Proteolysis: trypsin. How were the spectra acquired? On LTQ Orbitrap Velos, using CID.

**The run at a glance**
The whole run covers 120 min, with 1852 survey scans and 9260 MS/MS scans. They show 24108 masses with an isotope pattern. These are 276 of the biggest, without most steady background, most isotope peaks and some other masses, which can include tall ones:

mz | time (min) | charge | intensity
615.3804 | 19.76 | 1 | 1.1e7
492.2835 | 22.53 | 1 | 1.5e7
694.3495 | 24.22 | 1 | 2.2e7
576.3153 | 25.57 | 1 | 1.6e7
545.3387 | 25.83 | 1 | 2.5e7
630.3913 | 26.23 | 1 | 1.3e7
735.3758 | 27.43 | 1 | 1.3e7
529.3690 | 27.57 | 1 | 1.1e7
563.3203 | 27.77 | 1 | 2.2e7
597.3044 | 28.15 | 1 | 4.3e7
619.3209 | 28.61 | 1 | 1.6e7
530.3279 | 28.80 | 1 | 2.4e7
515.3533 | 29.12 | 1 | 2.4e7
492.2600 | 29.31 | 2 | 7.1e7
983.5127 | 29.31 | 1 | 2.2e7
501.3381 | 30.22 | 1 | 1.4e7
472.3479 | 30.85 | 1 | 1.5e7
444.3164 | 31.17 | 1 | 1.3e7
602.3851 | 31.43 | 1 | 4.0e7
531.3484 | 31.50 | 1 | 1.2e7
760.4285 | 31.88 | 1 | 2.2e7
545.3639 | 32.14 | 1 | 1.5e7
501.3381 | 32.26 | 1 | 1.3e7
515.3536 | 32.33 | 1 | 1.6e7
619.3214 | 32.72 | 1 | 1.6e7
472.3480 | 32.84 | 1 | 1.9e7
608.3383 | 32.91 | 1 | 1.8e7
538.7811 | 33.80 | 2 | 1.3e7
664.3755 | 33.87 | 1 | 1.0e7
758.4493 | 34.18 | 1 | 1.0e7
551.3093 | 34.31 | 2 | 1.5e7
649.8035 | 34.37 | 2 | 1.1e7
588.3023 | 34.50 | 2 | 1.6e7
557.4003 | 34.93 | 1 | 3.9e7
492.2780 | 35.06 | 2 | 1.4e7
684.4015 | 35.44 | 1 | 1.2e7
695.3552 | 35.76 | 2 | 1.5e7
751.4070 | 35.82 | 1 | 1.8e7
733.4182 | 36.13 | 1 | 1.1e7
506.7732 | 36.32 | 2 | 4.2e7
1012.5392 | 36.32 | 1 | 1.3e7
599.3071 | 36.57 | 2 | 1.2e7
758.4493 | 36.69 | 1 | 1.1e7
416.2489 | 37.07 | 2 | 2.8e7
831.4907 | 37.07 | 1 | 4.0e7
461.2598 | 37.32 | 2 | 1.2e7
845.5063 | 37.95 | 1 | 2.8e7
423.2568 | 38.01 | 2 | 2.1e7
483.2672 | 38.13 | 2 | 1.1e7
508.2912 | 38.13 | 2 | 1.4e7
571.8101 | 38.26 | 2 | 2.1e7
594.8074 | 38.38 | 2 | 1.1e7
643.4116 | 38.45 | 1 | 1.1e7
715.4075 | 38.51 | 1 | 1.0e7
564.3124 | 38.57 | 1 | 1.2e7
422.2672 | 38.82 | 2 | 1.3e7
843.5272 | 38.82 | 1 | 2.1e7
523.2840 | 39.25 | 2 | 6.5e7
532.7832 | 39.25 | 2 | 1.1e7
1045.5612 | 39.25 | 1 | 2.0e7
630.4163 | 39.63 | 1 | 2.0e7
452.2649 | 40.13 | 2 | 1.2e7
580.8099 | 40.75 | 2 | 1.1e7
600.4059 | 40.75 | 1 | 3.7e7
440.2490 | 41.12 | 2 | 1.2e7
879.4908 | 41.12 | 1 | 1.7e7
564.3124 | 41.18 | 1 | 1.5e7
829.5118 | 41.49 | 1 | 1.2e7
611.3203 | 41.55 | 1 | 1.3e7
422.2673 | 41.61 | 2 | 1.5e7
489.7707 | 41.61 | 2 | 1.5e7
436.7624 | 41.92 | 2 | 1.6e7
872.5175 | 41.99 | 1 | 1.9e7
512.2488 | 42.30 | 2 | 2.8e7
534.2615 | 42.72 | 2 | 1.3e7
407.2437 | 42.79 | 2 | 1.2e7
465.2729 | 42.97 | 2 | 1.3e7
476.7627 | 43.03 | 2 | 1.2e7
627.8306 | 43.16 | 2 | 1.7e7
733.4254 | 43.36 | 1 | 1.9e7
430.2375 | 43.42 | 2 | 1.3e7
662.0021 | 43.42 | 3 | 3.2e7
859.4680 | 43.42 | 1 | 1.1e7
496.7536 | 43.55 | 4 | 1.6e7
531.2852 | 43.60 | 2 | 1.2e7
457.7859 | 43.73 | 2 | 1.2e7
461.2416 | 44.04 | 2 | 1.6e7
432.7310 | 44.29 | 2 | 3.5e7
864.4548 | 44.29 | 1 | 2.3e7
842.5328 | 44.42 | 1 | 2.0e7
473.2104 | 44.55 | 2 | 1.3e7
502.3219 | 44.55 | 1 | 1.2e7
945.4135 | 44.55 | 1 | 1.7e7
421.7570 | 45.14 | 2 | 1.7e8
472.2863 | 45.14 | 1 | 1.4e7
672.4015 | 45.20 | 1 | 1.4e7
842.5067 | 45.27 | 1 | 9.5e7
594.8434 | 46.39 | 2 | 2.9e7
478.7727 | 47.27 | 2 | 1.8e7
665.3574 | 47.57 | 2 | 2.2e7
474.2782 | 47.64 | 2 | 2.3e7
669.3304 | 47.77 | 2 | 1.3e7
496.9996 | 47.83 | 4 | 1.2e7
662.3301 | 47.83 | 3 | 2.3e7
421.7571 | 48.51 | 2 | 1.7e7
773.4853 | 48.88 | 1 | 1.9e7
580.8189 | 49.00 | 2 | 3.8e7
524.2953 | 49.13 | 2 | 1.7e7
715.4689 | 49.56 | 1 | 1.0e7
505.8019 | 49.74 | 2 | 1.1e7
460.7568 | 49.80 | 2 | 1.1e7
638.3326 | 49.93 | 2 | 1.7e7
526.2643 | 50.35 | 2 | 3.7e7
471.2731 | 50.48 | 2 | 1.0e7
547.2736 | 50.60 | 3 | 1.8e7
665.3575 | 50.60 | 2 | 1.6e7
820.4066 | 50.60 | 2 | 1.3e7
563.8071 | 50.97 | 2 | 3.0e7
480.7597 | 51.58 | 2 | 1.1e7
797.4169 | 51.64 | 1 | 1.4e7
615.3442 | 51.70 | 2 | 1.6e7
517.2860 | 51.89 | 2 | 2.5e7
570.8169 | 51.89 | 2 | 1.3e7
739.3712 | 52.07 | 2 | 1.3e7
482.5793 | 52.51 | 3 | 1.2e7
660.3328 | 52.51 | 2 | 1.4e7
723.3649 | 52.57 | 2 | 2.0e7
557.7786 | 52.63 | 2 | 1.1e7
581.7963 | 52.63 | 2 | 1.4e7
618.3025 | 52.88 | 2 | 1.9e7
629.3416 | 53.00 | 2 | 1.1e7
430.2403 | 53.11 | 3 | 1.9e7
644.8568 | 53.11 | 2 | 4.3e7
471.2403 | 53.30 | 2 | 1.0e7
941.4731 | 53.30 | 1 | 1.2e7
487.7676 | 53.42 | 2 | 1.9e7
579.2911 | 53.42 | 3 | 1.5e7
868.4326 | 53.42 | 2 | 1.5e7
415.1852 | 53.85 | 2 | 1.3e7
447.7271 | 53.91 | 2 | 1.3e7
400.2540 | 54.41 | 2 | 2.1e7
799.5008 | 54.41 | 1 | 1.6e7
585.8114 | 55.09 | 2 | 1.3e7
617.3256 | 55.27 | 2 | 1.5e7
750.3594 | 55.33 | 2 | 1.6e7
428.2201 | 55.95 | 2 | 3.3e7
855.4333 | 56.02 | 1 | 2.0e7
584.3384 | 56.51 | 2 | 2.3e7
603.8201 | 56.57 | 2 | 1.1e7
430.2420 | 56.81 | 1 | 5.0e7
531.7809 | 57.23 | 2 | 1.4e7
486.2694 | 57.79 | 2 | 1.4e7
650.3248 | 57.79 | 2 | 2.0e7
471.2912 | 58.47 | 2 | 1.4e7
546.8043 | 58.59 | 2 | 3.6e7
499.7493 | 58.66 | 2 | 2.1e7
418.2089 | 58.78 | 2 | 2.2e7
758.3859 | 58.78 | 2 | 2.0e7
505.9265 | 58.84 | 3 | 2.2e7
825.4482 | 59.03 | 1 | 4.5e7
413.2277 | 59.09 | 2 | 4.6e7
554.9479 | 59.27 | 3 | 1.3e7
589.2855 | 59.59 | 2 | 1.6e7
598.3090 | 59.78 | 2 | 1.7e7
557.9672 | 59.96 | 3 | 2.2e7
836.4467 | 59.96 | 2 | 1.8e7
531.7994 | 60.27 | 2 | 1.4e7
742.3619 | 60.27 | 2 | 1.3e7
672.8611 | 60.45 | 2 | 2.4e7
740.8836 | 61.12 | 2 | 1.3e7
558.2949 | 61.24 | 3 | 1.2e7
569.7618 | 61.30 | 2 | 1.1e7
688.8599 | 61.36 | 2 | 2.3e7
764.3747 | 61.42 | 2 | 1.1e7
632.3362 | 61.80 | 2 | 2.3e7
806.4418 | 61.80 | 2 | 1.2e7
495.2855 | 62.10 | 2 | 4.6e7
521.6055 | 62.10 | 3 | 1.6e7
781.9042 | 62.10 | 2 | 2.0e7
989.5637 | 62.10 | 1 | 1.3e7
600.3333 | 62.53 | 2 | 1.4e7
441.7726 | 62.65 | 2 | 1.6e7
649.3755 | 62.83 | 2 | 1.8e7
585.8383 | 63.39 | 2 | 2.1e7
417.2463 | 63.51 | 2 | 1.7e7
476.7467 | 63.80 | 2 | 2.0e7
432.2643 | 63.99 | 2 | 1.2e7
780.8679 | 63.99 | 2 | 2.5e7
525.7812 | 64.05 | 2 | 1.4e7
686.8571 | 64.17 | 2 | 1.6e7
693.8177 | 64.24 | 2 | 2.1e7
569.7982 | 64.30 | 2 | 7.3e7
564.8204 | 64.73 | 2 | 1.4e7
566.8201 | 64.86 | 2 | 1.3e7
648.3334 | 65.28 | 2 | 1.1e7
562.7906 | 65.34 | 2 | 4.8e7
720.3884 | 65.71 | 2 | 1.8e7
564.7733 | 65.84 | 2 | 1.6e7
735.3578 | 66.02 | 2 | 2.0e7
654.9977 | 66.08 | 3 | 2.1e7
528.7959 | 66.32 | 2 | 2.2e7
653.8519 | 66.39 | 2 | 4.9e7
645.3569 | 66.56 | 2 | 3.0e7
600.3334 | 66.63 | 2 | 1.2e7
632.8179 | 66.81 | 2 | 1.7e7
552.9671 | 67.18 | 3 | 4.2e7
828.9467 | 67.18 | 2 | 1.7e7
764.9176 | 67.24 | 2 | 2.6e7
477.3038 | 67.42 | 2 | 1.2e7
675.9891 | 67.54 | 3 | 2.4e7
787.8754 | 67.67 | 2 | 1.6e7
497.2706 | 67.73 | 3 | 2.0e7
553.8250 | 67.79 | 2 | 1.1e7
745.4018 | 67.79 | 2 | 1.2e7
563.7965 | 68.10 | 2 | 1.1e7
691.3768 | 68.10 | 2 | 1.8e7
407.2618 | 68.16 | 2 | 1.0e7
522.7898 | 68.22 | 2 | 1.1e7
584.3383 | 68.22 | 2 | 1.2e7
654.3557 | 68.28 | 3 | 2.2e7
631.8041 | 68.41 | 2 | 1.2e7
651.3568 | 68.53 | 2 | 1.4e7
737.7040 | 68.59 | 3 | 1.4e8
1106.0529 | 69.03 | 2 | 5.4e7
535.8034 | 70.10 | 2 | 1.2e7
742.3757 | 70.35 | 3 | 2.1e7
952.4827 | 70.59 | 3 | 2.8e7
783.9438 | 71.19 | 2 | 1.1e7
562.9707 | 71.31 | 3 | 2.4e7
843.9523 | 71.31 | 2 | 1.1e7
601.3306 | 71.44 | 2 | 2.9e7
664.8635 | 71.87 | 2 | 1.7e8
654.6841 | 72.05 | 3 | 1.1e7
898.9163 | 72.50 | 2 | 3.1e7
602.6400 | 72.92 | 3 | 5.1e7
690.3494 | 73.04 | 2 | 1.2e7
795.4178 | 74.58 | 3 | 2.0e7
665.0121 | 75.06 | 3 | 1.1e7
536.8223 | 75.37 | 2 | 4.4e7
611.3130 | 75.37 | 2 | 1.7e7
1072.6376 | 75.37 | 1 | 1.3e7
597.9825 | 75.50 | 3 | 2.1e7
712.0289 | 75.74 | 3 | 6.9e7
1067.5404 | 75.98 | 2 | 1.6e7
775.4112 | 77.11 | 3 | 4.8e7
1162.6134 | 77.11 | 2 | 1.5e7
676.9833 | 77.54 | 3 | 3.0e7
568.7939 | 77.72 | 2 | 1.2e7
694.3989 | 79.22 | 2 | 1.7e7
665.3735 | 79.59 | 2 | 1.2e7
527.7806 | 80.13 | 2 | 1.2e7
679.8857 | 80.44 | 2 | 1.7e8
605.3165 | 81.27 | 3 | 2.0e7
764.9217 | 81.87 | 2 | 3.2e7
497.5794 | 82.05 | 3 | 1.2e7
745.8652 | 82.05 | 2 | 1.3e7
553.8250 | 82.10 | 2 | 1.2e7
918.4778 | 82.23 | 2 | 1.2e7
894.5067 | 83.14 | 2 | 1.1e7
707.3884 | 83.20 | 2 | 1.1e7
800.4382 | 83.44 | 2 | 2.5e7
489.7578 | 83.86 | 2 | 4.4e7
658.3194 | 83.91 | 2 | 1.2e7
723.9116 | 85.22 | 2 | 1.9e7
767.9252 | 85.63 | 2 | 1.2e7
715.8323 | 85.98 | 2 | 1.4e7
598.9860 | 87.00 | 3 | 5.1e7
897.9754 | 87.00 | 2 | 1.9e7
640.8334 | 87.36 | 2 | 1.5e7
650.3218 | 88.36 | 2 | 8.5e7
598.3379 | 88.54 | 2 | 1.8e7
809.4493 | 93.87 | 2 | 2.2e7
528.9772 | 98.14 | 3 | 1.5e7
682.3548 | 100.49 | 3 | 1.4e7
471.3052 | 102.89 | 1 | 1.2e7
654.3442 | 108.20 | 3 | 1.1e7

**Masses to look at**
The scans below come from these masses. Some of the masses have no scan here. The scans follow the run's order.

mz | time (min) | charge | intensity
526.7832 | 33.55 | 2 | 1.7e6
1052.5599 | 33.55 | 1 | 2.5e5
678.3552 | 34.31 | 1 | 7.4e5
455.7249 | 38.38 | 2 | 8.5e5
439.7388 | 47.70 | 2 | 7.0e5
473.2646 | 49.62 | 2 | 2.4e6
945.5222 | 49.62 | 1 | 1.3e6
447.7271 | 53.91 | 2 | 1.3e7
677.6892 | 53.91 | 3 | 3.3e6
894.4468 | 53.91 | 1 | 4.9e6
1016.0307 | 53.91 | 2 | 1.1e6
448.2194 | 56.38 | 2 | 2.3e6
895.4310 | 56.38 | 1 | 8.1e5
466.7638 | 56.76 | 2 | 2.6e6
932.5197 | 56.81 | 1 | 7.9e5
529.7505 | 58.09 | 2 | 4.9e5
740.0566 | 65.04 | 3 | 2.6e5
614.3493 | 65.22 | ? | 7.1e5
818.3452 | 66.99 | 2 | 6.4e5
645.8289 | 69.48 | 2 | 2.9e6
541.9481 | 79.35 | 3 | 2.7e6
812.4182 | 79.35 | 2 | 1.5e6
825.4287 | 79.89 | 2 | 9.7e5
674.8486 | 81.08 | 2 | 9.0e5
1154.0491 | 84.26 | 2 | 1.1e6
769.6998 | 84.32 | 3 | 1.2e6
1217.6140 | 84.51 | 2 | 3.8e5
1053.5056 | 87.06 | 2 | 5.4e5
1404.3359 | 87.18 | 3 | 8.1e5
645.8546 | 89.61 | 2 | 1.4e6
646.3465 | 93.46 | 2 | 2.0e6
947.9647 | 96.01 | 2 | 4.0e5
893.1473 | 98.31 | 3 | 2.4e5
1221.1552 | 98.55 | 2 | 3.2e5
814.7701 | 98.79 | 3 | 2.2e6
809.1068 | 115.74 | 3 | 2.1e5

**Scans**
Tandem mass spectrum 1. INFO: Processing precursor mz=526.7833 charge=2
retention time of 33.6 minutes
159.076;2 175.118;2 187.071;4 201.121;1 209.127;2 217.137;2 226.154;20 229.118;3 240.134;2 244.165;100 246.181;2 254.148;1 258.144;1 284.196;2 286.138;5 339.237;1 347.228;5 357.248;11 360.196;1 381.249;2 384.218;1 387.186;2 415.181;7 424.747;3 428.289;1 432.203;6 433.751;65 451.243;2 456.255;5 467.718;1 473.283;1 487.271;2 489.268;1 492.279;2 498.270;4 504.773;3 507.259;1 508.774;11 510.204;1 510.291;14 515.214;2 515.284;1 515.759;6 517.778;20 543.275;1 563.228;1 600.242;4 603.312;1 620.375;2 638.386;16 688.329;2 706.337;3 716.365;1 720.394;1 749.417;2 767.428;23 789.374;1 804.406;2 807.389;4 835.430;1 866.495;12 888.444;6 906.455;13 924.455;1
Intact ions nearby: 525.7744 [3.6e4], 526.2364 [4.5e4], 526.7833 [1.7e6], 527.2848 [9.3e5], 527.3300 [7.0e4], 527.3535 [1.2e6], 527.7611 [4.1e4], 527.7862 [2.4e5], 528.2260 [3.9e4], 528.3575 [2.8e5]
Best hit: GQ(+0.98)VEKYTVK (very high)
Assigned peaks: 159.076 = a2, 187.071 = b2, 201.121 = internal-TV, 229.118 = internal-Q(+0.98)V, 246.181 = y2, 258.144 = a3, 286.138 = b3, 347.228 = y3, 384.218 = y6(2+), 387.186 = a4, 415.181 = b4, 424.747 = y7-H2O(2+), 433.751 = y7(2+), 489.268 = y8-H2O(2+), 492.279 = y4-H2O, 498.270 = y8(2+), 510.291 = y4, 515.284 = a5, 517.778 = prec-H2O(2+), 543.275 = b5, 620.375 = y5-H2O, 638.386 = y5, 688.329 = b6-H2O, 706.337 = b6, 749.417 = y6-H2O, 767.428 = y6, 789.374 = b7-H2O, 807.389 = b7, 866.495 = y7, 888.444 = b8-H2O, 906.455 = b8

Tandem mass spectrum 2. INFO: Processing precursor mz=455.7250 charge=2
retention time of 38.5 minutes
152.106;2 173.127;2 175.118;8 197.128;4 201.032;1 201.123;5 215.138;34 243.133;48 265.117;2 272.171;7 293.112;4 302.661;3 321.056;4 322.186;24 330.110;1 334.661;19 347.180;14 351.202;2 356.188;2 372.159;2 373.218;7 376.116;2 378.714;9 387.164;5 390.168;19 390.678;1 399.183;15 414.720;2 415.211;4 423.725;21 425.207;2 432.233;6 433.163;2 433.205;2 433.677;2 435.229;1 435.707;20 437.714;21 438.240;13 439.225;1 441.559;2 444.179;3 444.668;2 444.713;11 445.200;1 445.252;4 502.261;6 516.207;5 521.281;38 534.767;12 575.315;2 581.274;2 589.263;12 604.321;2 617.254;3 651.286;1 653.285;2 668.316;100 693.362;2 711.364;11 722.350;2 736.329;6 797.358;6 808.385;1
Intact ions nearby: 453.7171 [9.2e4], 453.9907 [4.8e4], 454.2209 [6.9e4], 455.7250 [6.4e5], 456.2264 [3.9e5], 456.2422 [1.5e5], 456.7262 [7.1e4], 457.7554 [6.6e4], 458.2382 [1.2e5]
Best hit: LEM(+15.99)AQFR (moderate)
Assigned peaks: 175.118 = y1, 215.138 = a2, 243.133 = b2, 302.661 = y5-CH4SO(2+), 322.186 = y2, 334.661 = y5(2+), 372.159 = b3-H2O, 390.168 = b3, 399.183 = y6(2+), 423.725 = prec-CH4SO(2+), 432.233 = y3-H2O, 521.281 = y4, 589.263 = b5, 604.321 = y5-CH4SO, 651.286 = y5-NH3, 668.316 = y5, 736.329 = b6, 797.358 = y6

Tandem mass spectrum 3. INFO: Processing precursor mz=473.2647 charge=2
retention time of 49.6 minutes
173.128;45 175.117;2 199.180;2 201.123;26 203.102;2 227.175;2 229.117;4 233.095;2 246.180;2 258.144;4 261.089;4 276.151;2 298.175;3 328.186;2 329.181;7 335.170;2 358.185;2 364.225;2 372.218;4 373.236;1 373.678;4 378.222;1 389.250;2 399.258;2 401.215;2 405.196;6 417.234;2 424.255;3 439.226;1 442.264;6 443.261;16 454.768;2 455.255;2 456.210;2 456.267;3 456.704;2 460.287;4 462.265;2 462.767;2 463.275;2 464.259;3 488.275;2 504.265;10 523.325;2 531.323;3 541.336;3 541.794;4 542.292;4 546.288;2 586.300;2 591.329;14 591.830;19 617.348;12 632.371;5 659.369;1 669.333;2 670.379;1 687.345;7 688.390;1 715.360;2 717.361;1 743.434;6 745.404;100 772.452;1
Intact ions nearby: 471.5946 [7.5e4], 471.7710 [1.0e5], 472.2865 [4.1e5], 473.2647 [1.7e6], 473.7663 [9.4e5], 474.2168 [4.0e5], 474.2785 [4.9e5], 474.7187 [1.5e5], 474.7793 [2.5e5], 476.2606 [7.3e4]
Best hit: SIGALVEEK (very high)
Assigned peaks: 173.128 = a2, 201.123 = b2, 229.117 = internal-VE, 258.144 = b3, 276.151 = y2, 329.181 = b4, 405.196 = y3, 424.255 = b5-H2O, 442.264 = b5, 464.259 = prec-H2O(2+), 504.265 = y4, 523.325 = b6-H2O, 541.336 = b6, 617.348 = y5, 670.379 = b7, 688.390 = y6, 745.404 = y7

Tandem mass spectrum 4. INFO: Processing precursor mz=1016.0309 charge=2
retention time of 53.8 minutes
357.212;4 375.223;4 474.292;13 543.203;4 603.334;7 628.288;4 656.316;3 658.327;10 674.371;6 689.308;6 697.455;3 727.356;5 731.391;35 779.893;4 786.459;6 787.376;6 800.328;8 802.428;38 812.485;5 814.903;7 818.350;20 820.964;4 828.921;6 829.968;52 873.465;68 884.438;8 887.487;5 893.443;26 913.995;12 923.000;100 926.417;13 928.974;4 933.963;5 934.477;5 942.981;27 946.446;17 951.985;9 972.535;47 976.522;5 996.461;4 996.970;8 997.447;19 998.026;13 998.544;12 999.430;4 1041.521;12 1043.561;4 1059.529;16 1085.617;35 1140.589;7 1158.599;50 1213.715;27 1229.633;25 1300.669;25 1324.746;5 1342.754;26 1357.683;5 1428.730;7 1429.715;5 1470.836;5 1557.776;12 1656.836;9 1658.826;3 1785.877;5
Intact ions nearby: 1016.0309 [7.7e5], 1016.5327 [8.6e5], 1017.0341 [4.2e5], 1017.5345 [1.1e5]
Best hit: ADADSTKEKLVAAGAEVEVK (very high)
Assigned peaks: 357.212 = y3-H2O, 375.223 = y3, 474.292 = y4, 543.203 = b6-H2O, 603.334 = y5, 674.371 = y6, 689.308 = b7, 731.391 = y7, 786.459 = y15(2+), 802.428 = y8, 818.350 = b8, 820.964 = y16-H2O(2+), 828.921 = b17(2+), 829.968 = y16(2+), 873.465 = y9, 884.438 = b18-H2O(2+), 887.487 = y17(2+), 893.443 = b18(2+), 913.995 = y18-H2O(2+), 923.000 = y18(2+), 942.981 = b19(2+), 946.446 = b9, 972.535 = y10, 1041.521 = b10-H2O, 1059.529 = b10, 1085.617 = y11, 1140.589 = b11-H2O, 1158.599 = b11, 1213.715 = y12, 1229.633 = b12, 1300.669 = b13, 1324.746 = y13-H2O, 1342.754 = y13, 1357.683 = b14, 1428.730 = b15, 1470.836 = y14, 1557.776 = b16, 1656.836 = b17, 1785.877 = b18

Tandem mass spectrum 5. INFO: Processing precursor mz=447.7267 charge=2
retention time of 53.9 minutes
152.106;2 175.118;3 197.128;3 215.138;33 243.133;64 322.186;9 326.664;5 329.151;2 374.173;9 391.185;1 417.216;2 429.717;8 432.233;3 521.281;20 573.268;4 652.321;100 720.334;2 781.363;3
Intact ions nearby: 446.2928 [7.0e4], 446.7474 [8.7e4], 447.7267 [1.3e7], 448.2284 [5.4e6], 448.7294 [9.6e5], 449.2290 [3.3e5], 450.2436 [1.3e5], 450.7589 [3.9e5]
Best hit: LEMAQFR (high)
Assigned peaks: 175.118 = y1, 215.138 = a2, 243.133 = b2, 322.186 = y2, 326.664 = y5(2+), 374.173 = b3, 391.185 = y6(2+), 432.233 = y3-H2O, 521.281 = y4, 573.268 = b5, 652.321 = y5, 720.334 = b6, 781.363 = y6

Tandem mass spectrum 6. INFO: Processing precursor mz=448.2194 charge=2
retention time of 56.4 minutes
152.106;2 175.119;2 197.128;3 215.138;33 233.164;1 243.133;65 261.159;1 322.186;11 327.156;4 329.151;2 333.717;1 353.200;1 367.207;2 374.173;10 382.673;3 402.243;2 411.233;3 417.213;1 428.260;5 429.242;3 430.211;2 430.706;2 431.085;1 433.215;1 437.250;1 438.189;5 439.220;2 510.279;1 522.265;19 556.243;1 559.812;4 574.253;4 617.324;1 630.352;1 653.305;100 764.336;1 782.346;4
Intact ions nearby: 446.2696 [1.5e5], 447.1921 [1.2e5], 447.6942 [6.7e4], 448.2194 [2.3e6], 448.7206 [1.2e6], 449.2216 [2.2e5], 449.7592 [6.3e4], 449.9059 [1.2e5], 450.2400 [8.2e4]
Compared with scan 5, the neutral mass is about 0.99 Da heavier. Recurring here: that scan's b2, b3, y1 and y2. Moved by the same mass, divided by the ion's charge: that scan's b5 to 574.253, y4 to 522.265, y5 to 653.305, y5(2+) to 327.156, y6 to 782.346.
Best hit: LEMAQ(+0.98)FR (high)
Assigned peaks: 175.119 = y1, 215.138 = a2, 243.133 = b2, 322.186 = y2, 327.156 = y5(2+), 374.173 = b3, 382.673 = y6-H2O(2+), 433.215 = y3-H2O, 522.265 = y4, 556.243 = b5-H2O, 574.253 = b5, 653.305 = y5, 764.336 = y6-H2O, 782.346 = y6

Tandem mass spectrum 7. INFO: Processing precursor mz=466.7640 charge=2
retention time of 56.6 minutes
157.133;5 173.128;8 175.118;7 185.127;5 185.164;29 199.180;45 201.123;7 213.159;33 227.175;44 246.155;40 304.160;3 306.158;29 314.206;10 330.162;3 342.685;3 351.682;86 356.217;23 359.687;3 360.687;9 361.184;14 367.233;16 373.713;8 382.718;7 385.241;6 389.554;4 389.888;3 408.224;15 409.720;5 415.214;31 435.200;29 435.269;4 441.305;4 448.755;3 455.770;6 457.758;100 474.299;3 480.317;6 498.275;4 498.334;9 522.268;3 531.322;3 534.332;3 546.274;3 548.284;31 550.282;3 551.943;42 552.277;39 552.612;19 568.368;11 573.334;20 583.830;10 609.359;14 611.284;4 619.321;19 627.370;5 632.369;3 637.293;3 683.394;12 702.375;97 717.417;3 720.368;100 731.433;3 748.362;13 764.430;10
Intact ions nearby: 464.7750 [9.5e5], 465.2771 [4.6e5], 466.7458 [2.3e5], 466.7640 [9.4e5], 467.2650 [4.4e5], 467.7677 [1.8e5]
Best hit: VLTALEMR (very high)
Assigned peaks: 157.133 = internal-AL-CO, 175.118 = y1, 185.127 = internal-AL, 185.164 = a2, 213.159 = b2, 306.158 = y2, 314.206 = b3, 351.682 = y6-H2O(2+), 360.687 = y6(2+), 367.233 = b4-H2O, 385.241 = b4, 408.224 = y7-H2O(2+), 415.214 = internal-TALE, 435.200 = y3, 457.758 = prec-H2O(2+), 480.317 = b5-H2O, 548.284 = y4, 609.359 = b6-H2O, 619.321 = y5, 627.370 = b6, 720.368 = y6

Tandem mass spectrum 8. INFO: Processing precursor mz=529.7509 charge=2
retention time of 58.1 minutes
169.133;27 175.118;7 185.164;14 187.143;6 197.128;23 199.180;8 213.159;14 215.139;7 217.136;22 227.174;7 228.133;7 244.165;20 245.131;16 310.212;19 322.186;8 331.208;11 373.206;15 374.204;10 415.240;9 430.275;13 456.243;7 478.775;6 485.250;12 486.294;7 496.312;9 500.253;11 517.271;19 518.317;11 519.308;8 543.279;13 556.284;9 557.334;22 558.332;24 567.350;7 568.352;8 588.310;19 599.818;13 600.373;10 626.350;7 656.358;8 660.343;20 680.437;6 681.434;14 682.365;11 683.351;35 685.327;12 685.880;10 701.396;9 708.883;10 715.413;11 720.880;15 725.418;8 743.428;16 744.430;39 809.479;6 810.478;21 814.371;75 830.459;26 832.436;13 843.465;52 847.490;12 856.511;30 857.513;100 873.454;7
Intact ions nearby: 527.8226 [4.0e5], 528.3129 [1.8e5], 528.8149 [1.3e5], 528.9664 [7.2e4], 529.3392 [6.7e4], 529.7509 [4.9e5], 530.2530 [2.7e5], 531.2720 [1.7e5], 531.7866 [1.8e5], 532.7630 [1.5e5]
Best hit: IMQ(+0.98)EAYFR (very high)
Assigned peaks: 175.118 = y1, 217.136 = a2, 245.131 = b2, 322.186 = y2, 485.250 = y3, 556.284 = y4, 685.327 = y5, 814.371 = y6

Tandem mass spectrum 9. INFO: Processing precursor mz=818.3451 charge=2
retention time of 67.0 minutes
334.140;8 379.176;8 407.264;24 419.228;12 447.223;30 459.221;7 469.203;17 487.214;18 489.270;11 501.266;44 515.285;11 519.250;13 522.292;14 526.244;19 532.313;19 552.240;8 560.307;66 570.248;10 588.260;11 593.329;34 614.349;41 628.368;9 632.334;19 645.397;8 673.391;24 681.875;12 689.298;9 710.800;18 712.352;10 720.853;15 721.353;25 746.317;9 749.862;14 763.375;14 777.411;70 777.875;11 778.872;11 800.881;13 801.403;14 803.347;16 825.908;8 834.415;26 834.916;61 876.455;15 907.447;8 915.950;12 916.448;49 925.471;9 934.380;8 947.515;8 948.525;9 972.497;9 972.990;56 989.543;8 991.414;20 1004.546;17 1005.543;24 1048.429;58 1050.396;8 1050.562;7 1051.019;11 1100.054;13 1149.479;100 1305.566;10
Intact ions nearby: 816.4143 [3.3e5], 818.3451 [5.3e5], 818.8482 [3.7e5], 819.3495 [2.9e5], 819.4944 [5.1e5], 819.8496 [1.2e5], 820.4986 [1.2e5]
Best hit: SGAN(+0.98)GVTGGMNYFTCR (very high)
Assigned peaks: 379.176 = y3, 459.221 = a6, 469.203 = b6-H2O, 487.214 = b6, 526.244 = y4, 570.248 = b7-H2O, 588.260 = b7, 689.298 = y5, 710.800 = y13(2+), 746.317 = y14(2+), 803.347 = y6, 934.380 = y7, 991.414 = y8, 1048.429 = y9, 1149.479 = y10, 1305.566 = y12

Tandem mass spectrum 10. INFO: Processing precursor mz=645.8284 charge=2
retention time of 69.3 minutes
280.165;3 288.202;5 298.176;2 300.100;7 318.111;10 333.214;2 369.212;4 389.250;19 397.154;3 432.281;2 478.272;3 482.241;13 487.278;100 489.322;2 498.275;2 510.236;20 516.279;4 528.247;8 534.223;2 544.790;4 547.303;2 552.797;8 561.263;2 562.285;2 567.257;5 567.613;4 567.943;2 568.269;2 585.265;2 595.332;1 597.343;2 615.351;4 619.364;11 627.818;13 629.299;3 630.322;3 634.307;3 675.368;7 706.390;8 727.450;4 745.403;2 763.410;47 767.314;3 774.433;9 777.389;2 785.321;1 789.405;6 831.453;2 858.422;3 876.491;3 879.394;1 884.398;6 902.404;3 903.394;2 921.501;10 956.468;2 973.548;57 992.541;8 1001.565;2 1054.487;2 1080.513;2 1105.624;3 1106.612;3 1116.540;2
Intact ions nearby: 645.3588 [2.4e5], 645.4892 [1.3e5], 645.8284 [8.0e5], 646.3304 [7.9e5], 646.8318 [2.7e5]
Best hit: EGMPIGSMVTLR (very high)
Assigned peaks: 288.202 = y2, 300.100 = b3-H2O, 318.111 = b3, 389.250 = y3, 397.154 = b4-H2O, 478.272 = y9-H2O(2+), 487.278 = y9(2+), 510.236 = b5-H2O, 528.247 = b5, 552.797 = y10(2+), 567.257 = b6-H2O, 585.265 = b6, 706.390 = y6, 745.403 = y7-H2O, 763.410 = y7, 876.491 = y8, 884.398 = b9-H2O, 902.404 = b9, 973.548 = y9, 1116.540 = b11

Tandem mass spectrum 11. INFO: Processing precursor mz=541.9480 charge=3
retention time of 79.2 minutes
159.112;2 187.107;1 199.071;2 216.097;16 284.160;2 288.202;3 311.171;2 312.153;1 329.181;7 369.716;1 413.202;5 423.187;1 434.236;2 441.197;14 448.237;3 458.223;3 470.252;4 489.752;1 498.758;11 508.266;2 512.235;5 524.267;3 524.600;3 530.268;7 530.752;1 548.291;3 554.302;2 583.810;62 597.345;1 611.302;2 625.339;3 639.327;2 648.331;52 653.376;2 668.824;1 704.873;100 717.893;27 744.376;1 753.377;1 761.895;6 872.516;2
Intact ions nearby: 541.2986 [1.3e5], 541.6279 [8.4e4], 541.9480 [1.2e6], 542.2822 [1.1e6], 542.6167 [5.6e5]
Best hit: TNLEAVEEIAHQ(+0.98)LR (very high)
Assigned peaks: 199.071 = b2-NH3, 216.097 = b2, 288.202 = y2, 311.171 = b3-H2O, 312.153 = b3-NH3, 329.181 = b3, 369.716 = y6(2+), 434.236 = y7(2+), 441.197 = b4-NH3, 458.223 = b4, 470.252 = y12(3+), 489.752 = y8-H2O(2+), 498.758 = y8(2+), 508.266 = y13(3+), 512.235 = b5-NH3, 548.291 = y9(2+), 554.302 = y4, 583.810 = y10(2+), 611.302 = b6-NH3, 625.339 = y5, 639.327 = y11-H2O(2+), 648.331 = y11(2+), 668.824 = b12(2+), 704.873 = y12(2+), 753.377 = y13-NH3(2+), 761.895 = y13(2+)

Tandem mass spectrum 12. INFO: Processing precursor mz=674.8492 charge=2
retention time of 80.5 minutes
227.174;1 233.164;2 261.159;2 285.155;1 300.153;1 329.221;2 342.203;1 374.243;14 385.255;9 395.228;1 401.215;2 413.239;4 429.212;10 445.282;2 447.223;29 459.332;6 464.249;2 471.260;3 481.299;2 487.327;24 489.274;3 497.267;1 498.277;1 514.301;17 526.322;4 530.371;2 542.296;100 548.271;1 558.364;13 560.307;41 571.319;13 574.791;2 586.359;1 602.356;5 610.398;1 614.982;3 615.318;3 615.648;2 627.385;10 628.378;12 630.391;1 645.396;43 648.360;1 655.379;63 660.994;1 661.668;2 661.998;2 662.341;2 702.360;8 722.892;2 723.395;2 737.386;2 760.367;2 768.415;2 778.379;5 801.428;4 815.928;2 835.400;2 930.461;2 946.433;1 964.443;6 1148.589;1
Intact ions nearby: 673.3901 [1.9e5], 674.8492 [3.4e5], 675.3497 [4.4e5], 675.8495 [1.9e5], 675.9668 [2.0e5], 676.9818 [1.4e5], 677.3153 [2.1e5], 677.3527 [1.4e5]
Best hit: ISFAEVMGEPLR (high)
Assigned peaks: 385.255 = y3, 401.215 = y7(2+), 497.267 = y4-NH3, 514.301 = y4, 548.271 = b5, 571.319 = y5, 574.791 = y10(2+), 702.360 = y6, 760.367 = b7-H2O, 778.379 = b7, 801.428 = y7, 835.400 = b8, 930.461 = y8, 946.433 = b9-H2O, 964.443 = b9

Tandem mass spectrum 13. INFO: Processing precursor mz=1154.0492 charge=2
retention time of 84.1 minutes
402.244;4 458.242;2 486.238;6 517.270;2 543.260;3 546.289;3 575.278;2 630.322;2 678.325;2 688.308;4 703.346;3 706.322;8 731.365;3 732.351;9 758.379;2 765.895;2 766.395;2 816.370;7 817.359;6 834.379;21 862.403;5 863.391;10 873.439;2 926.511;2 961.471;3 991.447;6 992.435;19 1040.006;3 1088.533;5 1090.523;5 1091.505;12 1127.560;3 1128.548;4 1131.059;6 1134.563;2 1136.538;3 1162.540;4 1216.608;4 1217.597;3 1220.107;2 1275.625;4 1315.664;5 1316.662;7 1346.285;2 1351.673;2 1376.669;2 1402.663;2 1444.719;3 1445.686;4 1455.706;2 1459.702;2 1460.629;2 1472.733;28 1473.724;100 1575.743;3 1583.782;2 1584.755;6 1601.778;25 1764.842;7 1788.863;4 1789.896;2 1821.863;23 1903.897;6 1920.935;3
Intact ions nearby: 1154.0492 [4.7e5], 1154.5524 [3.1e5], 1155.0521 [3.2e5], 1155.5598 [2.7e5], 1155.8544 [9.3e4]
Best hit: MPSAVGYQPTLAVEMGQ(+0.98)LQ(+0.98)ER (high)
Assigned peaks: 458.242 = a5, 486.238 = b5, 543.260 = b6, 546.289 = y4, 575.278 = internal-PSAVGY, 678.325 = a7, 688.308 = b7-H2O, 706.322 = b7, 732.351 = y6, 816.370 = b8-H2O, 817.359 = b8-NH3, 834.379 = b8, 863.391 = y7, 992.435 = y8, 1040.006 = y19(2+), 1088.533 = y20(2+), 1091.505 = y9, 1127.560 = b11-H2O, 1128.548 = b11-NH3, 1162.540 = y10, 1216.608 = b12, 1275.625 = y11, 1315.664 = b13, 1316.662 = b13+i, 1376.669 = y12, 1444.719 = b14, 1455.706 = y13-H2O, 1473.724 = y13, 1575.743 = b15, 1583.782 = y14-H2O, 1584.755 = y14-NH3, 1601.778 = y14, 1764.842 = y15, 1821.863 = y16, 1903.897 = y17-NH3, 1920.935 = y17

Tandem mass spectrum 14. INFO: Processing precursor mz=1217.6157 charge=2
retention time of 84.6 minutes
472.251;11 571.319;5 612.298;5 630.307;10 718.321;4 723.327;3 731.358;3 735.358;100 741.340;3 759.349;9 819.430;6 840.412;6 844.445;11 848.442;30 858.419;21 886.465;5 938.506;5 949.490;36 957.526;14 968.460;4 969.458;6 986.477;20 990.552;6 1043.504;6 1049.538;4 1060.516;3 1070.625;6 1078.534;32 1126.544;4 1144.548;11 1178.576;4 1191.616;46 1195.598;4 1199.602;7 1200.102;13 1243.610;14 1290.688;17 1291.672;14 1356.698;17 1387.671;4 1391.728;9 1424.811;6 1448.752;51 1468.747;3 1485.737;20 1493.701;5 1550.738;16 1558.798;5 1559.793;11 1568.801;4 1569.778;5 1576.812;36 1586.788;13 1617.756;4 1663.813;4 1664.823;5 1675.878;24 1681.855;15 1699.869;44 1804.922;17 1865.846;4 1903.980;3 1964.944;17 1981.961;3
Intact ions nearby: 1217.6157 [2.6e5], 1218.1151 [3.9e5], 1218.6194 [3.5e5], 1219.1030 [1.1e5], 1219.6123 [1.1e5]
Best hit: GKEDTVEVQGTVLETLPNAMFR (very high)
Assigned peaks: 612.298 = b6-H2O, 630.307 = b6, 731.358 = a7, 735.358 = y6, 741.340 = b7-H2O, 759.349 = b7, 840.412 = b8-H2O, 848.442 = y7, 858.419 = b8, 949.490 = y8, 968.460 = b9-H2O, 969.458 = b9-NH3, 986.477 = b9, 1043.504 = b10, 1060.516 = y9-H2O, 1078.534 = y9, 1126.544 = b11-H2O, 1144.548 = b11, 1191.616 = y10, 1243.610 = b12, 1290.688 = y11, 1356.698 = b13, 1391.728 = y12, 1448.752 = y13, 1485.737 = b14, 1558.798 = y14-H2O, 1559.793 = y14-NH3, 1576.812 = y14, 1586.788 = b15, 1675.878 = y15, 1681.855 = b16-H2O, 1699.869 = b16, 1804.922 = y16, 1903.980 = y17

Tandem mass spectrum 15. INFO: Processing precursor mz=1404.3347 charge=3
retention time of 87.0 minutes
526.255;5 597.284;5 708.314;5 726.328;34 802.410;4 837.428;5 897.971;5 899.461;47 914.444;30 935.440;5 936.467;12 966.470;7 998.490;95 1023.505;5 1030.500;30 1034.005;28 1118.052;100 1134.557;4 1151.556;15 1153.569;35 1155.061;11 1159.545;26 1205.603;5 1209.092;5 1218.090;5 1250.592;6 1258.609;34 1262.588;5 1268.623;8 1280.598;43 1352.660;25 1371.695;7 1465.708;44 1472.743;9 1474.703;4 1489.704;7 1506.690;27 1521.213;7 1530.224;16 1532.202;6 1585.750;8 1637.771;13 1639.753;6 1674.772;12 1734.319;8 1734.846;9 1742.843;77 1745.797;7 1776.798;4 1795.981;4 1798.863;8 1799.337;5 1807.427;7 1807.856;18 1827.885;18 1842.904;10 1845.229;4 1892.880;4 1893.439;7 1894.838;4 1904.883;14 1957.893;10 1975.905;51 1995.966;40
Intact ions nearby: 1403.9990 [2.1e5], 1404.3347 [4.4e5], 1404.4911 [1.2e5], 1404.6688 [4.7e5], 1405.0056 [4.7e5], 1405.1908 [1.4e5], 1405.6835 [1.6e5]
Best hit: APEEVAEPLSQEPEPATEAPAAPAPEETIVEMPHELFEK picked at isotope +1 (very high)
Assigned peaks: 526.255 = b5, 597.284 = b6, 708.314 = b7-H2O, 726.328 = b7, 802.410 = y6, 899.461 = y7, 914.444 = y15(2+), 936.467 = b9, 998.490 = y17(2+), 1023.505 = b10, 1030.500 = y8, 1034.005 = y18(2+), 1118.052 = y20(2+), 1151.556 = b11, 1153.569 = y21(2+), 1159.545 = y9, 1209.092 = y22-H2O(2+), 1218.090 = y22(2+), 1258.609 = y10, 1262.588 = b12-H2O, 1268.623 = y23(2+), 1280.598 = b12, 1352.660 = y25(2+), 1371.695 = y11, 1465.708 = y27(2+), 1472.743 = y12, 1506.690 = b14, 1521.213 = y28-H2O(2+), 1530.224 = y28(2+), 1585.750 = b15-H2O, 1637.771 = y30(2+), 1674.772 = b16, 1734.319 = y32-NH3(2+), 1742.843 = y32(2+), 1798.863 = y33-NH3(2+), 1827.885 = y15, 1904.883 = b18, 1957.893 = b19-H2O, 1975.905 = b19, 1995.966 = y17

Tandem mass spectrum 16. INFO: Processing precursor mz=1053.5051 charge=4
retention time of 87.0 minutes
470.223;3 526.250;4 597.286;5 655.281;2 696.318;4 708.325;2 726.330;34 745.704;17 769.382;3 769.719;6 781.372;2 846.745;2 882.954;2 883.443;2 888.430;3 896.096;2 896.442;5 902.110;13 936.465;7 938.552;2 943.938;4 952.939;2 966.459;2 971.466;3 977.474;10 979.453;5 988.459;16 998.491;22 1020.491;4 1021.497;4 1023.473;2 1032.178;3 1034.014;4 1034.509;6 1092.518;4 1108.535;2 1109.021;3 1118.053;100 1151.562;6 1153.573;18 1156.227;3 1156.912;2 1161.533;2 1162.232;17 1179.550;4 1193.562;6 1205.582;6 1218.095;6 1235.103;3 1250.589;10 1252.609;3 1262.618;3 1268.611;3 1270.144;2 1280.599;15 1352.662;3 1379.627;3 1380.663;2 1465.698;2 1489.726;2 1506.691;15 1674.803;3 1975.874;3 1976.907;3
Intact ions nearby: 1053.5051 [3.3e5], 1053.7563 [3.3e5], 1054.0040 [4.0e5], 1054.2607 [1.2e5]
Best hit: APEEVAEPLSQEPEPATEAPAAPAPEETIVEMPHELFEK picked at isotope +1 (high)
Assigned peaks: 470.223 = internal-PATEA, 526.250 = b5, 597.286 = b6, 708.325 = b7-H2O, 726.330 = b7, 745.704 = y20(3+), 769.382 = y21(3+), 769.719 = y21(3+)+i, 902.110 = y25(3+), 936.465 = b9, 977.474 = y27(3+), 998.491 = y17(2+), 1020.491 = y28(3+), 1034.014 = y18(2+), 1034.509 = y18(2+)+i, 1118.053 = y20(2+), 1151.562 = b11, 1153.573 = y21(2+), 1162.232 = y32(3+), 1218.095 = y22(2+), 1252.609 = a12, 1268.611 = y23(2+), 1280.599 = b12, 1352.662 = y25(2+), 1465.698 = y27(2+), 1506.691 = b14

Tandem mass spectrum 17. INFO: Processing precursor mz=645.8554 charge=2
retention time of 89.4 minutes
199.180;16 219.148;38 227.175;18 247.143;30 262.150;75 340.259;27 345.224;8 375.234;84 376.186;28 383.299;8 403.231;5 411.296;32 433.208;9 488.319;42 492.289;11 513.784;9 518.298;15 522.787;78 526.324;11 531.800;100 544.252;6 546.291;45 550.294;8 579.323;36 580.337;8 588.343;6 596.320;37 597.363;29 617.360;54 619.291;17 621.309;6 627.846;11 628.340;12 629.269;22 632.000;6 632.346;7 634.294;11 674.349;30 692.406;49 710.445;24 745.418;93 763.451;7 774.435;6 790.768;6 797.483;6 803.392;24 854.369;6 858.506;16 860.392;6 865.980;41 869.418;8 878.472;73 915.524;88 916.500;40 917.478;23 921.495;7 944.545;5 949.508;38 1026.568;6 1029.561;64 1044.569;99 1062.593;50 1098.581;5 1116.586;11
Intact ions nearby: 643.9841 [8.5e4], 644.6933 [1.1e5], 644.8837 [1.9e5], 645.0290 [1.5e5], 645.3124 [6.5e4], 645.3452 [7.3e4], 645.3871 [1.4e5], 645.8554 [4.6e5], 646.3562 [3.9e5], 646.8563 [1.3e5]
Best hit: VFQ(+0.98)GLQELLSR (very high)
Assigned peaks: 199.180 = internal-LL-CO, 219.148 = a2, 227.175 = internal-LL, 247.143 = b2, 262.150 = y2, 375.234 = y3, 376.186 = b3, 433.208 = b4, 488.319 = y4, 513.784 = y9-H2O(2+), 518.298 = a5, 522.787 = y9(2+), 546.291 = b5, 596.320 = y10(2+), 617.360 = y5, 674.349 = b6, 745.418 = y6, 803.392 = b7, 858.506 = y7, 915.524 = y8, 1029.561 = b9, 1044.569 = y9, 1098.581 = b10-H2O, 1116.586 = b10

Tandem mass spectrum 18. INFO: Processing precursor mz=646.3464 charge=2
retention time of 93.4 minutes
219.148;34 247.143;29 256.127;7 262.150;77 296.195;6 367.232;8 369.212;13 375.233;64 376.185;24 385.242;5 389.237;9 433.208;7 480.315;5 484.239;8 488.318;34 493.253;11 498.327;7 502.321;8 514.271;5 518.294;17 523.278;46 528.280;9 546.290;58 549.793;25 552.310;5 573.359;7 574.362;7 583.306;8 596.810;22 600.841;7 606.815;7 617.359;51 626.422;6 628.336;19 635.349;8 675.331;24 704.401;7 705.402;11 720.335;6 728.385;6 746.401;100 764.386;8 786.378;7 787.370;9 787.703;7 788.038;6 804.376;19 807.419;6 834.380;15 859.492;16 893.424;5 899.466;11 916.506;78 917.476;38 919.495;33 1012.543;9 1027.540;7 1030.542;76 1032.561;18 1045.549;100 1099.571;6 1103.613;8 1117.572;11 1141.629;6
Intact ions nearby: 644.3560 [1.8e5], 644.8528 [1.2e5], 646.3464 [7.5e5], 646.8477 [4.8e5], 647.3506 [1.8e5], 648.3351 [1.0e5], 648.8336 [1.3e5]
Relative to scan 17, the neutral mass is about 0.98 Da heavier. Recurring here: scan 17's b2, b3, b4, b5, y2, y3, y4 and y5. Shifted by that mass: that scan's b6 to 675.331, b7 to 804.376, b9 to 1030.542, b10 to 1117.572, y6 to 746.401.
Best hit: VFQ(+0.98)GLQ(+0.98)ELLSR (very high)
Assigned peaks: 219.148 = a2, 247.143 = b2, 262.150 = y2, 375.233 = y3, 376.185 = b3, 433.208 = b4, 488.318 = y4, 514.271 = y9-H2O(2+), 518.294 = a5, 523.278 = y9(2+), 528.280 = b5-H2O, 546.290 = b5, 596.810 = y10(2+), 617.359 = y5, 675.331 = b6, 728.385 = y6-H2O, 746.401 = y6, 804.376 = b7, 859.492 = y7, 916.506 = y8, 1027.540 = y9-H2O, 1030.542 = b9, 1045.549 = y9, 1099.571 = b10-H2O, 1117.572 = b10

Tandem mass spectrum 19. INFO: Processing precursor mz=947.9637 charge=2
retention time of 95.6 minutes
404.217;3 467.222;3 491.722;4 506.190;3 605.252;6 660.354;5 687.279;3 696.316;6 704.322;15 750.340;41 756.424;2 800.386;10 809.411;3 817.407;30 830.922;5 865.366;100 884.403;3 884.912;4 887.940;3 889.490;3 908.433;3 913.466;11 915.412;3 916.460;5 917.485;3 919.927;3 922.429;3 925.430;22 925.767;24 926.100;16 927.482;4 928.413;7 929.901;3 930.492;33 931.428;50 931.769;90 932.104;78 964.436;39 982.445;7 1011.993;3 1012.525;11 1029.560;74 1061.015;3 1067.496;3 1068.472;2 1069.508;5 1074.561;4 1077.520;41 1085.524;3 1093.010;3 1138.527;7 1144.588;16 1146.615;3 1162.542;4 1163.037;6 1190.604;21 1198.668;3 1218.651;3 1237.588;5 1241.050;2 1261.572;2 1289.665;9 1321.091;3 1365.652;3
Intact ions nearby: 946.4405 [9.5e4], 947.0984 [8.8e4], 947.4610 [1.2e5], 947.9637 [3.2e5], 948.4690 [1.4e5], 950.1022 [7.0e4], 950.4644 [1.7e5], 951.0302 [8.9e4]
Best hit: not identified

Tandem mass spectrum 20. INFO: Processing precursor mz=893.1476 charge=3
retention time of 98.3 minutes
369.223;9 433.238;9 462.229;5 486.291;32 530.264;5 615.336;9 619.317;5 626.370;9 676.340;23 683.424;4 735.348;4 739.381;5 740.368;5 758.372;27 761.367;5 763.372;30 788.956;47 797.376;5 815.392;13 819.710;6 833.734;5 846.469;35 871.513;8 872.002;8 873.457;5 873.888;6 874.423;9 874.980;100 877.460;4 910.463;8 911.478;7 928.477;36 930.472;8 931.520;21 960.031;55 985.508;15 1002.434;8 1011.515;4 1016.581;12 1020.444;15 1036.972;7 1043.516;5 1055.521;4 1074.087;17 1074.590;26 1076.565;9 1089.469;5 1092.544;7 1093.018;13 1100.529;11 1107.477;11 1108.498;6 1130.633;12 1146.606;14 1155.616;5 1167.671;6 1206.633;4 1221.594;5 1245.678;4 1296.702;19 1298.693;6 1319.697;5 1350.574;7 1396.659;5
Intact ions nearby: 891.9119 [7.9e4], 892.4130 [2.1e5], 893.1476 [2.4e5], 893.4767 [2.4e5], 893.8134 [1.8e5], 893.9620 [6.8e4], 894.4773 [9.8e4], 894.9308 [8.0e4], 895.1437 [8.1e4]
Best hit: GMDIIN(+0.98)LGIGDPDLPTLAPVVEAARK picked at isotope +1 (high)
Assigned peaks: 530.264 = b5, 626.370 = y12(2+), 740.368 = b7-H2O, 758.372 = b7, 788.956 = y15(2+), 815.392 = b8, 846.469 = y16(2+), 874.980 = y17(2+), 910.463 = b9-H2O, 928.477 = b9, 931.520 = y18(2+), 960.031 = y19(2+), 985.508 = b10, 1016.581 = y20(2+), 1074.087 = y21(2+), 1074.590 = y21(2+)+i, 1100.529 = b11, 1130.633 = y22(2+)

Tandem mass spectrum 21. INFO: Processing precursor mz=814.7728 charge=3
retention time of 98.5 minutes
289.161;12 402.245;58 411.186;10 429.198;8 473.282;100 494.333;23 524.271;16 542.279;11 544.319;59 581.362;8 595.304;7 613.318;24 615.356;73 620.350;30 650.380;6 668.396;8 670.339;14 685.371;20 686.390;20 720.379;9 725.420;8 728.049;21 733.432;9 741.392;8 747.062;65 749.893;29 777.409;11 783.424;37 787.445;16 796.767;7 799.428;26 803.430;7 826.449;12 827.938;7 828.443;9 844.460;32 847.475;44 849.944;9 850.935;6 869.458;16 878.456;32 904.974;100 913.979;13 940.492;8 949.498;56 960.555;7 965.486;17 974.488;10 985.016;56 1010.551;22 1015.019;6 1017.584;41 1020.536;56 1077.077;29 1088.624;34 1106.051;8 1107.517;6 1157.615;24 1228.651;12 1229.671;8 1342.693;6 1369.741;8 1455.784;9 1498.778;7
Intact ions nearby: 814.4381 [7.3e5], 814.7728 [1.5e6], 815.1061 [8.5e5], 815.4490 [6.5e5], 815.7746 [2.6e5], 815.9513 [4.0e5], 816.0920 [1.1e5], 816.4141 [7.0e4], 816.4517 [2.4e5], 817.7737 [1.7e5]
Best hit: IAPLVSSGGLDM(+15.99)LVEVGTAAAAINR picked at isotope +1 (very high)
Assigned peaks: 289.161 = y2, 402.245 = y3, 473.282 = y4, 494.333 = b5, 544.319 = y5, 581.362 = b6, 615.356 = y6, 650.380 = b7-H2O, 668.396 = b7, 686.390 = y7, 725.420 = b8, 787.445 = y8, 826.449 = y9-H2O, 844.460 = y9, 849.944 = y17-H2O(2+), 878.456 = y18-H2O(2+), 965.486 = y20-H2O(2+), 974.488 = y20(2+), 1010.551 = b11, 1015.019 = y21-H2O(2+), 1369.741 = b14, 1498.778 = b15

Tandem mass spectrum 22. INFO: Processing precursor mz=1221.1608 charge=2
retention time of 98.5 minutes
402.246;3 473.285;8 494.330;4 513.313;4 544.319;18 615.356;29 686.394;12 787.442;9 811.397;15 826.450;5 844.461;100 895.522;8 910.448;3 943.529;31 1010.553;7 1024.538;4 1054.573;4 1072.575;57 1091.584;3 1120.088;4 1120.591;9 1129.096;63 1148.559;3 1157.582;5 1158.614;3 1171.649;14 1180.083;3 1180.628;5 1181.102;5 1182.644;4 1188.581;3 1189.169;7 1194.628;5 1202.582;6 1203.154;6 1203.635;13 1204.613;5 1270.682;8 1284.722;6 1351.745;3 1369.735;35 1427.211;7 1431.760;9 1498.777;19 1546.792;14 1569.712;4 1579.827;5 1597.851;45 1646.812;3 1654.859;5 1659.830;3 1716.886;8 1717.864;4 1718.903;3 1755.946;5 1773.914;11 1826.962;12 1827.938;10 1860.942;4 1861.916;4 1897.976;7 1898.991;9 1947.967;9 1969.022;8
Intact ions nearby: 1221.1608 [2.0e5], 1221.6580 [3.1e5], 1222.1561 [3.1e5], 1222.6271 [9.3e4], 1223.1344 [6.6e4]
Best hit: IAPLVSSGGLDM(+15.99)LVEVGTAAAAINR (high)
Assigned peaks: 402.246 = y3, 473.285 = y4, 494.330 = b5, 544.319 = y5, 615.356 = y6, 686.394 = y7, 787.442 = y8, 826.450 = y9-H2O, 844.461 = y9, 895.522 = b10, 943.529 = y10, 1010.553 = b11, 1054.573 = y11-H2O, 1072.575 = y11, 1120.088 = y23-H2O(2+), 1120.591 = y23-NH3(2+), 1129.096 = y23(2+), 1157.582 = b12, 1171.649 = y12, 1270.682 = b13, 1284.722 = y13, 1351.745 = b14-H2O, 1369.735 = b14, 1431.760 = y14, 1498.777 = b15, 1546.792 = y15, 1579.827 = b16-H2O, 1597.851 = b16, 1654.859 = b17, 1716.886 = y17, 1773.914 = y18, 1826.962 = b19, 1860.942 = y19, 1897.976 = b20, 1898.991 = b20+i, 1947.967 = y20, 1969.022 = b21

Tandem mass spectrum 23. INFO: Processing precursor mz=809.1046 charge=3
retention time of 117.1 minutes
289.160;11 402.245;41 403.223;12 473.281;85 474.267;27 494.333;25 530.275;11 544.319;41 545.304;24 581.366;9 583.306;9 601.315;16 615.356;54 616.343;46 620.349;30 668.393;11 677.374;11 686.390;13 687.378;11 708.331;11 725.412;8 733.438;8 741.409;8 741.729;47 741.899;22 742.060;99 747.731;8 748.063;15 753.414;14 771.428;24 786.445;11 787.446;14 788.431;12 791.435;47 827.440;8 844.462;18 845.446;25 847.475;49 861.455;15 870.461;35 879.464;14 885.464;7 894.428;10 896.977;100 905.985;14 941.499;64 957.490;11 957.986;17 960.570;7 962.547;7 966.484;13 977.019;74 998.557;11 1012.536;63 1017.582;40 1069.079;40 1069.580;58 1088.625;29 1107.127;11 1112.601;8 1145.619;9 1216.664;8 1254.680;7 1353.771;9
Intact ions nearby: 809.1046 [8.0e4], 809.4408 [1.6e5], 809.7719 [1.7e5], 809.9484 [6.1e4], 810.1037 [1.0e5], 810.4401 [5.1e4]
Compared with scan 22, the neutral mass is about 16.02 Da lighter. Recurring here: scan 22's b5, y3, y4, y5, y6, y7, y8 and y9. Moved by the same mass: that scan's b13 to 1254.680.
Best hit: IAPLVSSGGLDMLVEVGTAAAAINR (very high)
Assigned peaks: 289.160 = y2, 402.245 = y3, 473.281 = y4, 494.333 = b5, 544.319 = y5, 581.366 = b6, 615.356 = y6, 668.393 = b7, 686.390 = y7, 725.412 = b8, 747.731 = y23(3+), 748.063 = y23(3+)+i, 787.446 = y8, 827.440 = y9-NH3, 844.462 = y9, 870.461 = y18-H2O(2+), 879.464 = y18(2+), 957.490 = y20-H2O(2+), 957.986 = y20-NH3(2+), 966.484 = y20(2+), 1112.601 = y23-NH3(2+), 1254.680 = b13

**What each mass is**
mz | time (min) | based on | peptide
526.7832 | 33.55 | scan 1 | GQ(+0.98)VEKYTVK
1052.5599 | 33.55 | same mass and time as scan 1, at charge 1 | GQ(+0.98)VEKYTVK
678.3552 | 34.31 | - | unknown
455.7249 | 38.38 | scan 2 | LEM(+15.99)AQFR (uncertain)
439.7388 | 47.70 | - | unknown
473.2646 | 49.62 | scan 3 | SIGALVEEK
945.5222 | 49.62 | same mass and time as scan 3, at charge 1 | SIGALVEEK
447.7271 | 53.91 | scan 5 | LEMAQFR
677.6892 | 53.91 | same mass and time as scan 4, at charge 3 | ADADSTKEKLVAAGAEVEVK
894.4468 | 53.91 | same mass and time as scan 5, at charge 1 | LEMAQFR
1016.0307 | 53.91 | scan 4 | ADADSTKEKLVAAGAEVEVK
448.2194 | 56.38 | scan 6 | LEMAQ(+0.98)FR
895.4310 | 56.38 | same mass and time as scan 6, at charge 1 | LEMAQ(+0.98)FR
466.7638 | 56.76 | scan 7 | VLTALEMR
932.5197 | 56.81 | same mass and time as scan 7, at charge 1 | VLTALEMR
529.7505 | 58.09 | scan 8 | IMQ(+0.98)EAYFR
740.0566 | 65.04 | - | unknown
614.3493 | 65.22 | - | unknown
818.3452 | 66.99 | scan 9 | SGAN(+0.98)GVTGGMNYFTCR
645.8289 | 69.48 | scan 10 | EGMPIGSMVTLR
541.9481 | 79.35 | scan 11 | TNLEAVEEIAHQ(+0.98)LR
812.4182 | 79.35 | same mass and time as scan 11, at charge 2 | TNLEAVEEIAHQ(+0.98)LR
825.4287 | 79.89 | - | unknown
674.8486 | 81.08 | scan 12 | ISFAEVMGEPLR
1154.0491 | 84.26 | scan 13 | MPSAVGYQPTLAVEMGQ(+0.98)LQ(+0.98)ER
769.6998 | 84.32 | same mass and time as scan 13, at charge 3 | MPSAVGYQPTLAVEMGQ(+0.98)LQ(+0.98)ER
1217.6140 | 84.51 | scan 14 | GKEDTVEVQGTVLETLPNAMFR
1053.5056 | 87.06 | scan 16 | APEEVAEPLSQEPEPATEAPAAPAPEETIVEMPHELFEK picked at isotope +1
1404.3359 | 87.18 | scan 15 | APEEVAEPLSQEPEPATEAPAAPAPEETIVEMPHELFEK picked at isotope +1
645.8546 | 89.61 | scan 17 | VFQ(+0.98)GLQELLSR
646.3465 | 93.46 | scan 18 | VFQ(+0.98)GLQ(+0.98)ELLSR
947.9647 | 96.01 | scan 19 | unknown
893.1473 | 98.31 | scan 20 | GMDIIN(+0.98)LGIGDPDLPTLAPVVEAARK picked at isotope +1
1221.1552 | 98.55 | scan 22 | IAPLVSSGGLDM(+15.99)LVEVGTAAAAINR
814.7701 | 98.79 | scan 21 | IAPLVSSGGLDM(+15.99)LVEVGTAAAAINR picked at isotope +1
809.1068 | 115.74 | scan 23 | IAPLVSSGGLDMLVEVGTAAAAINR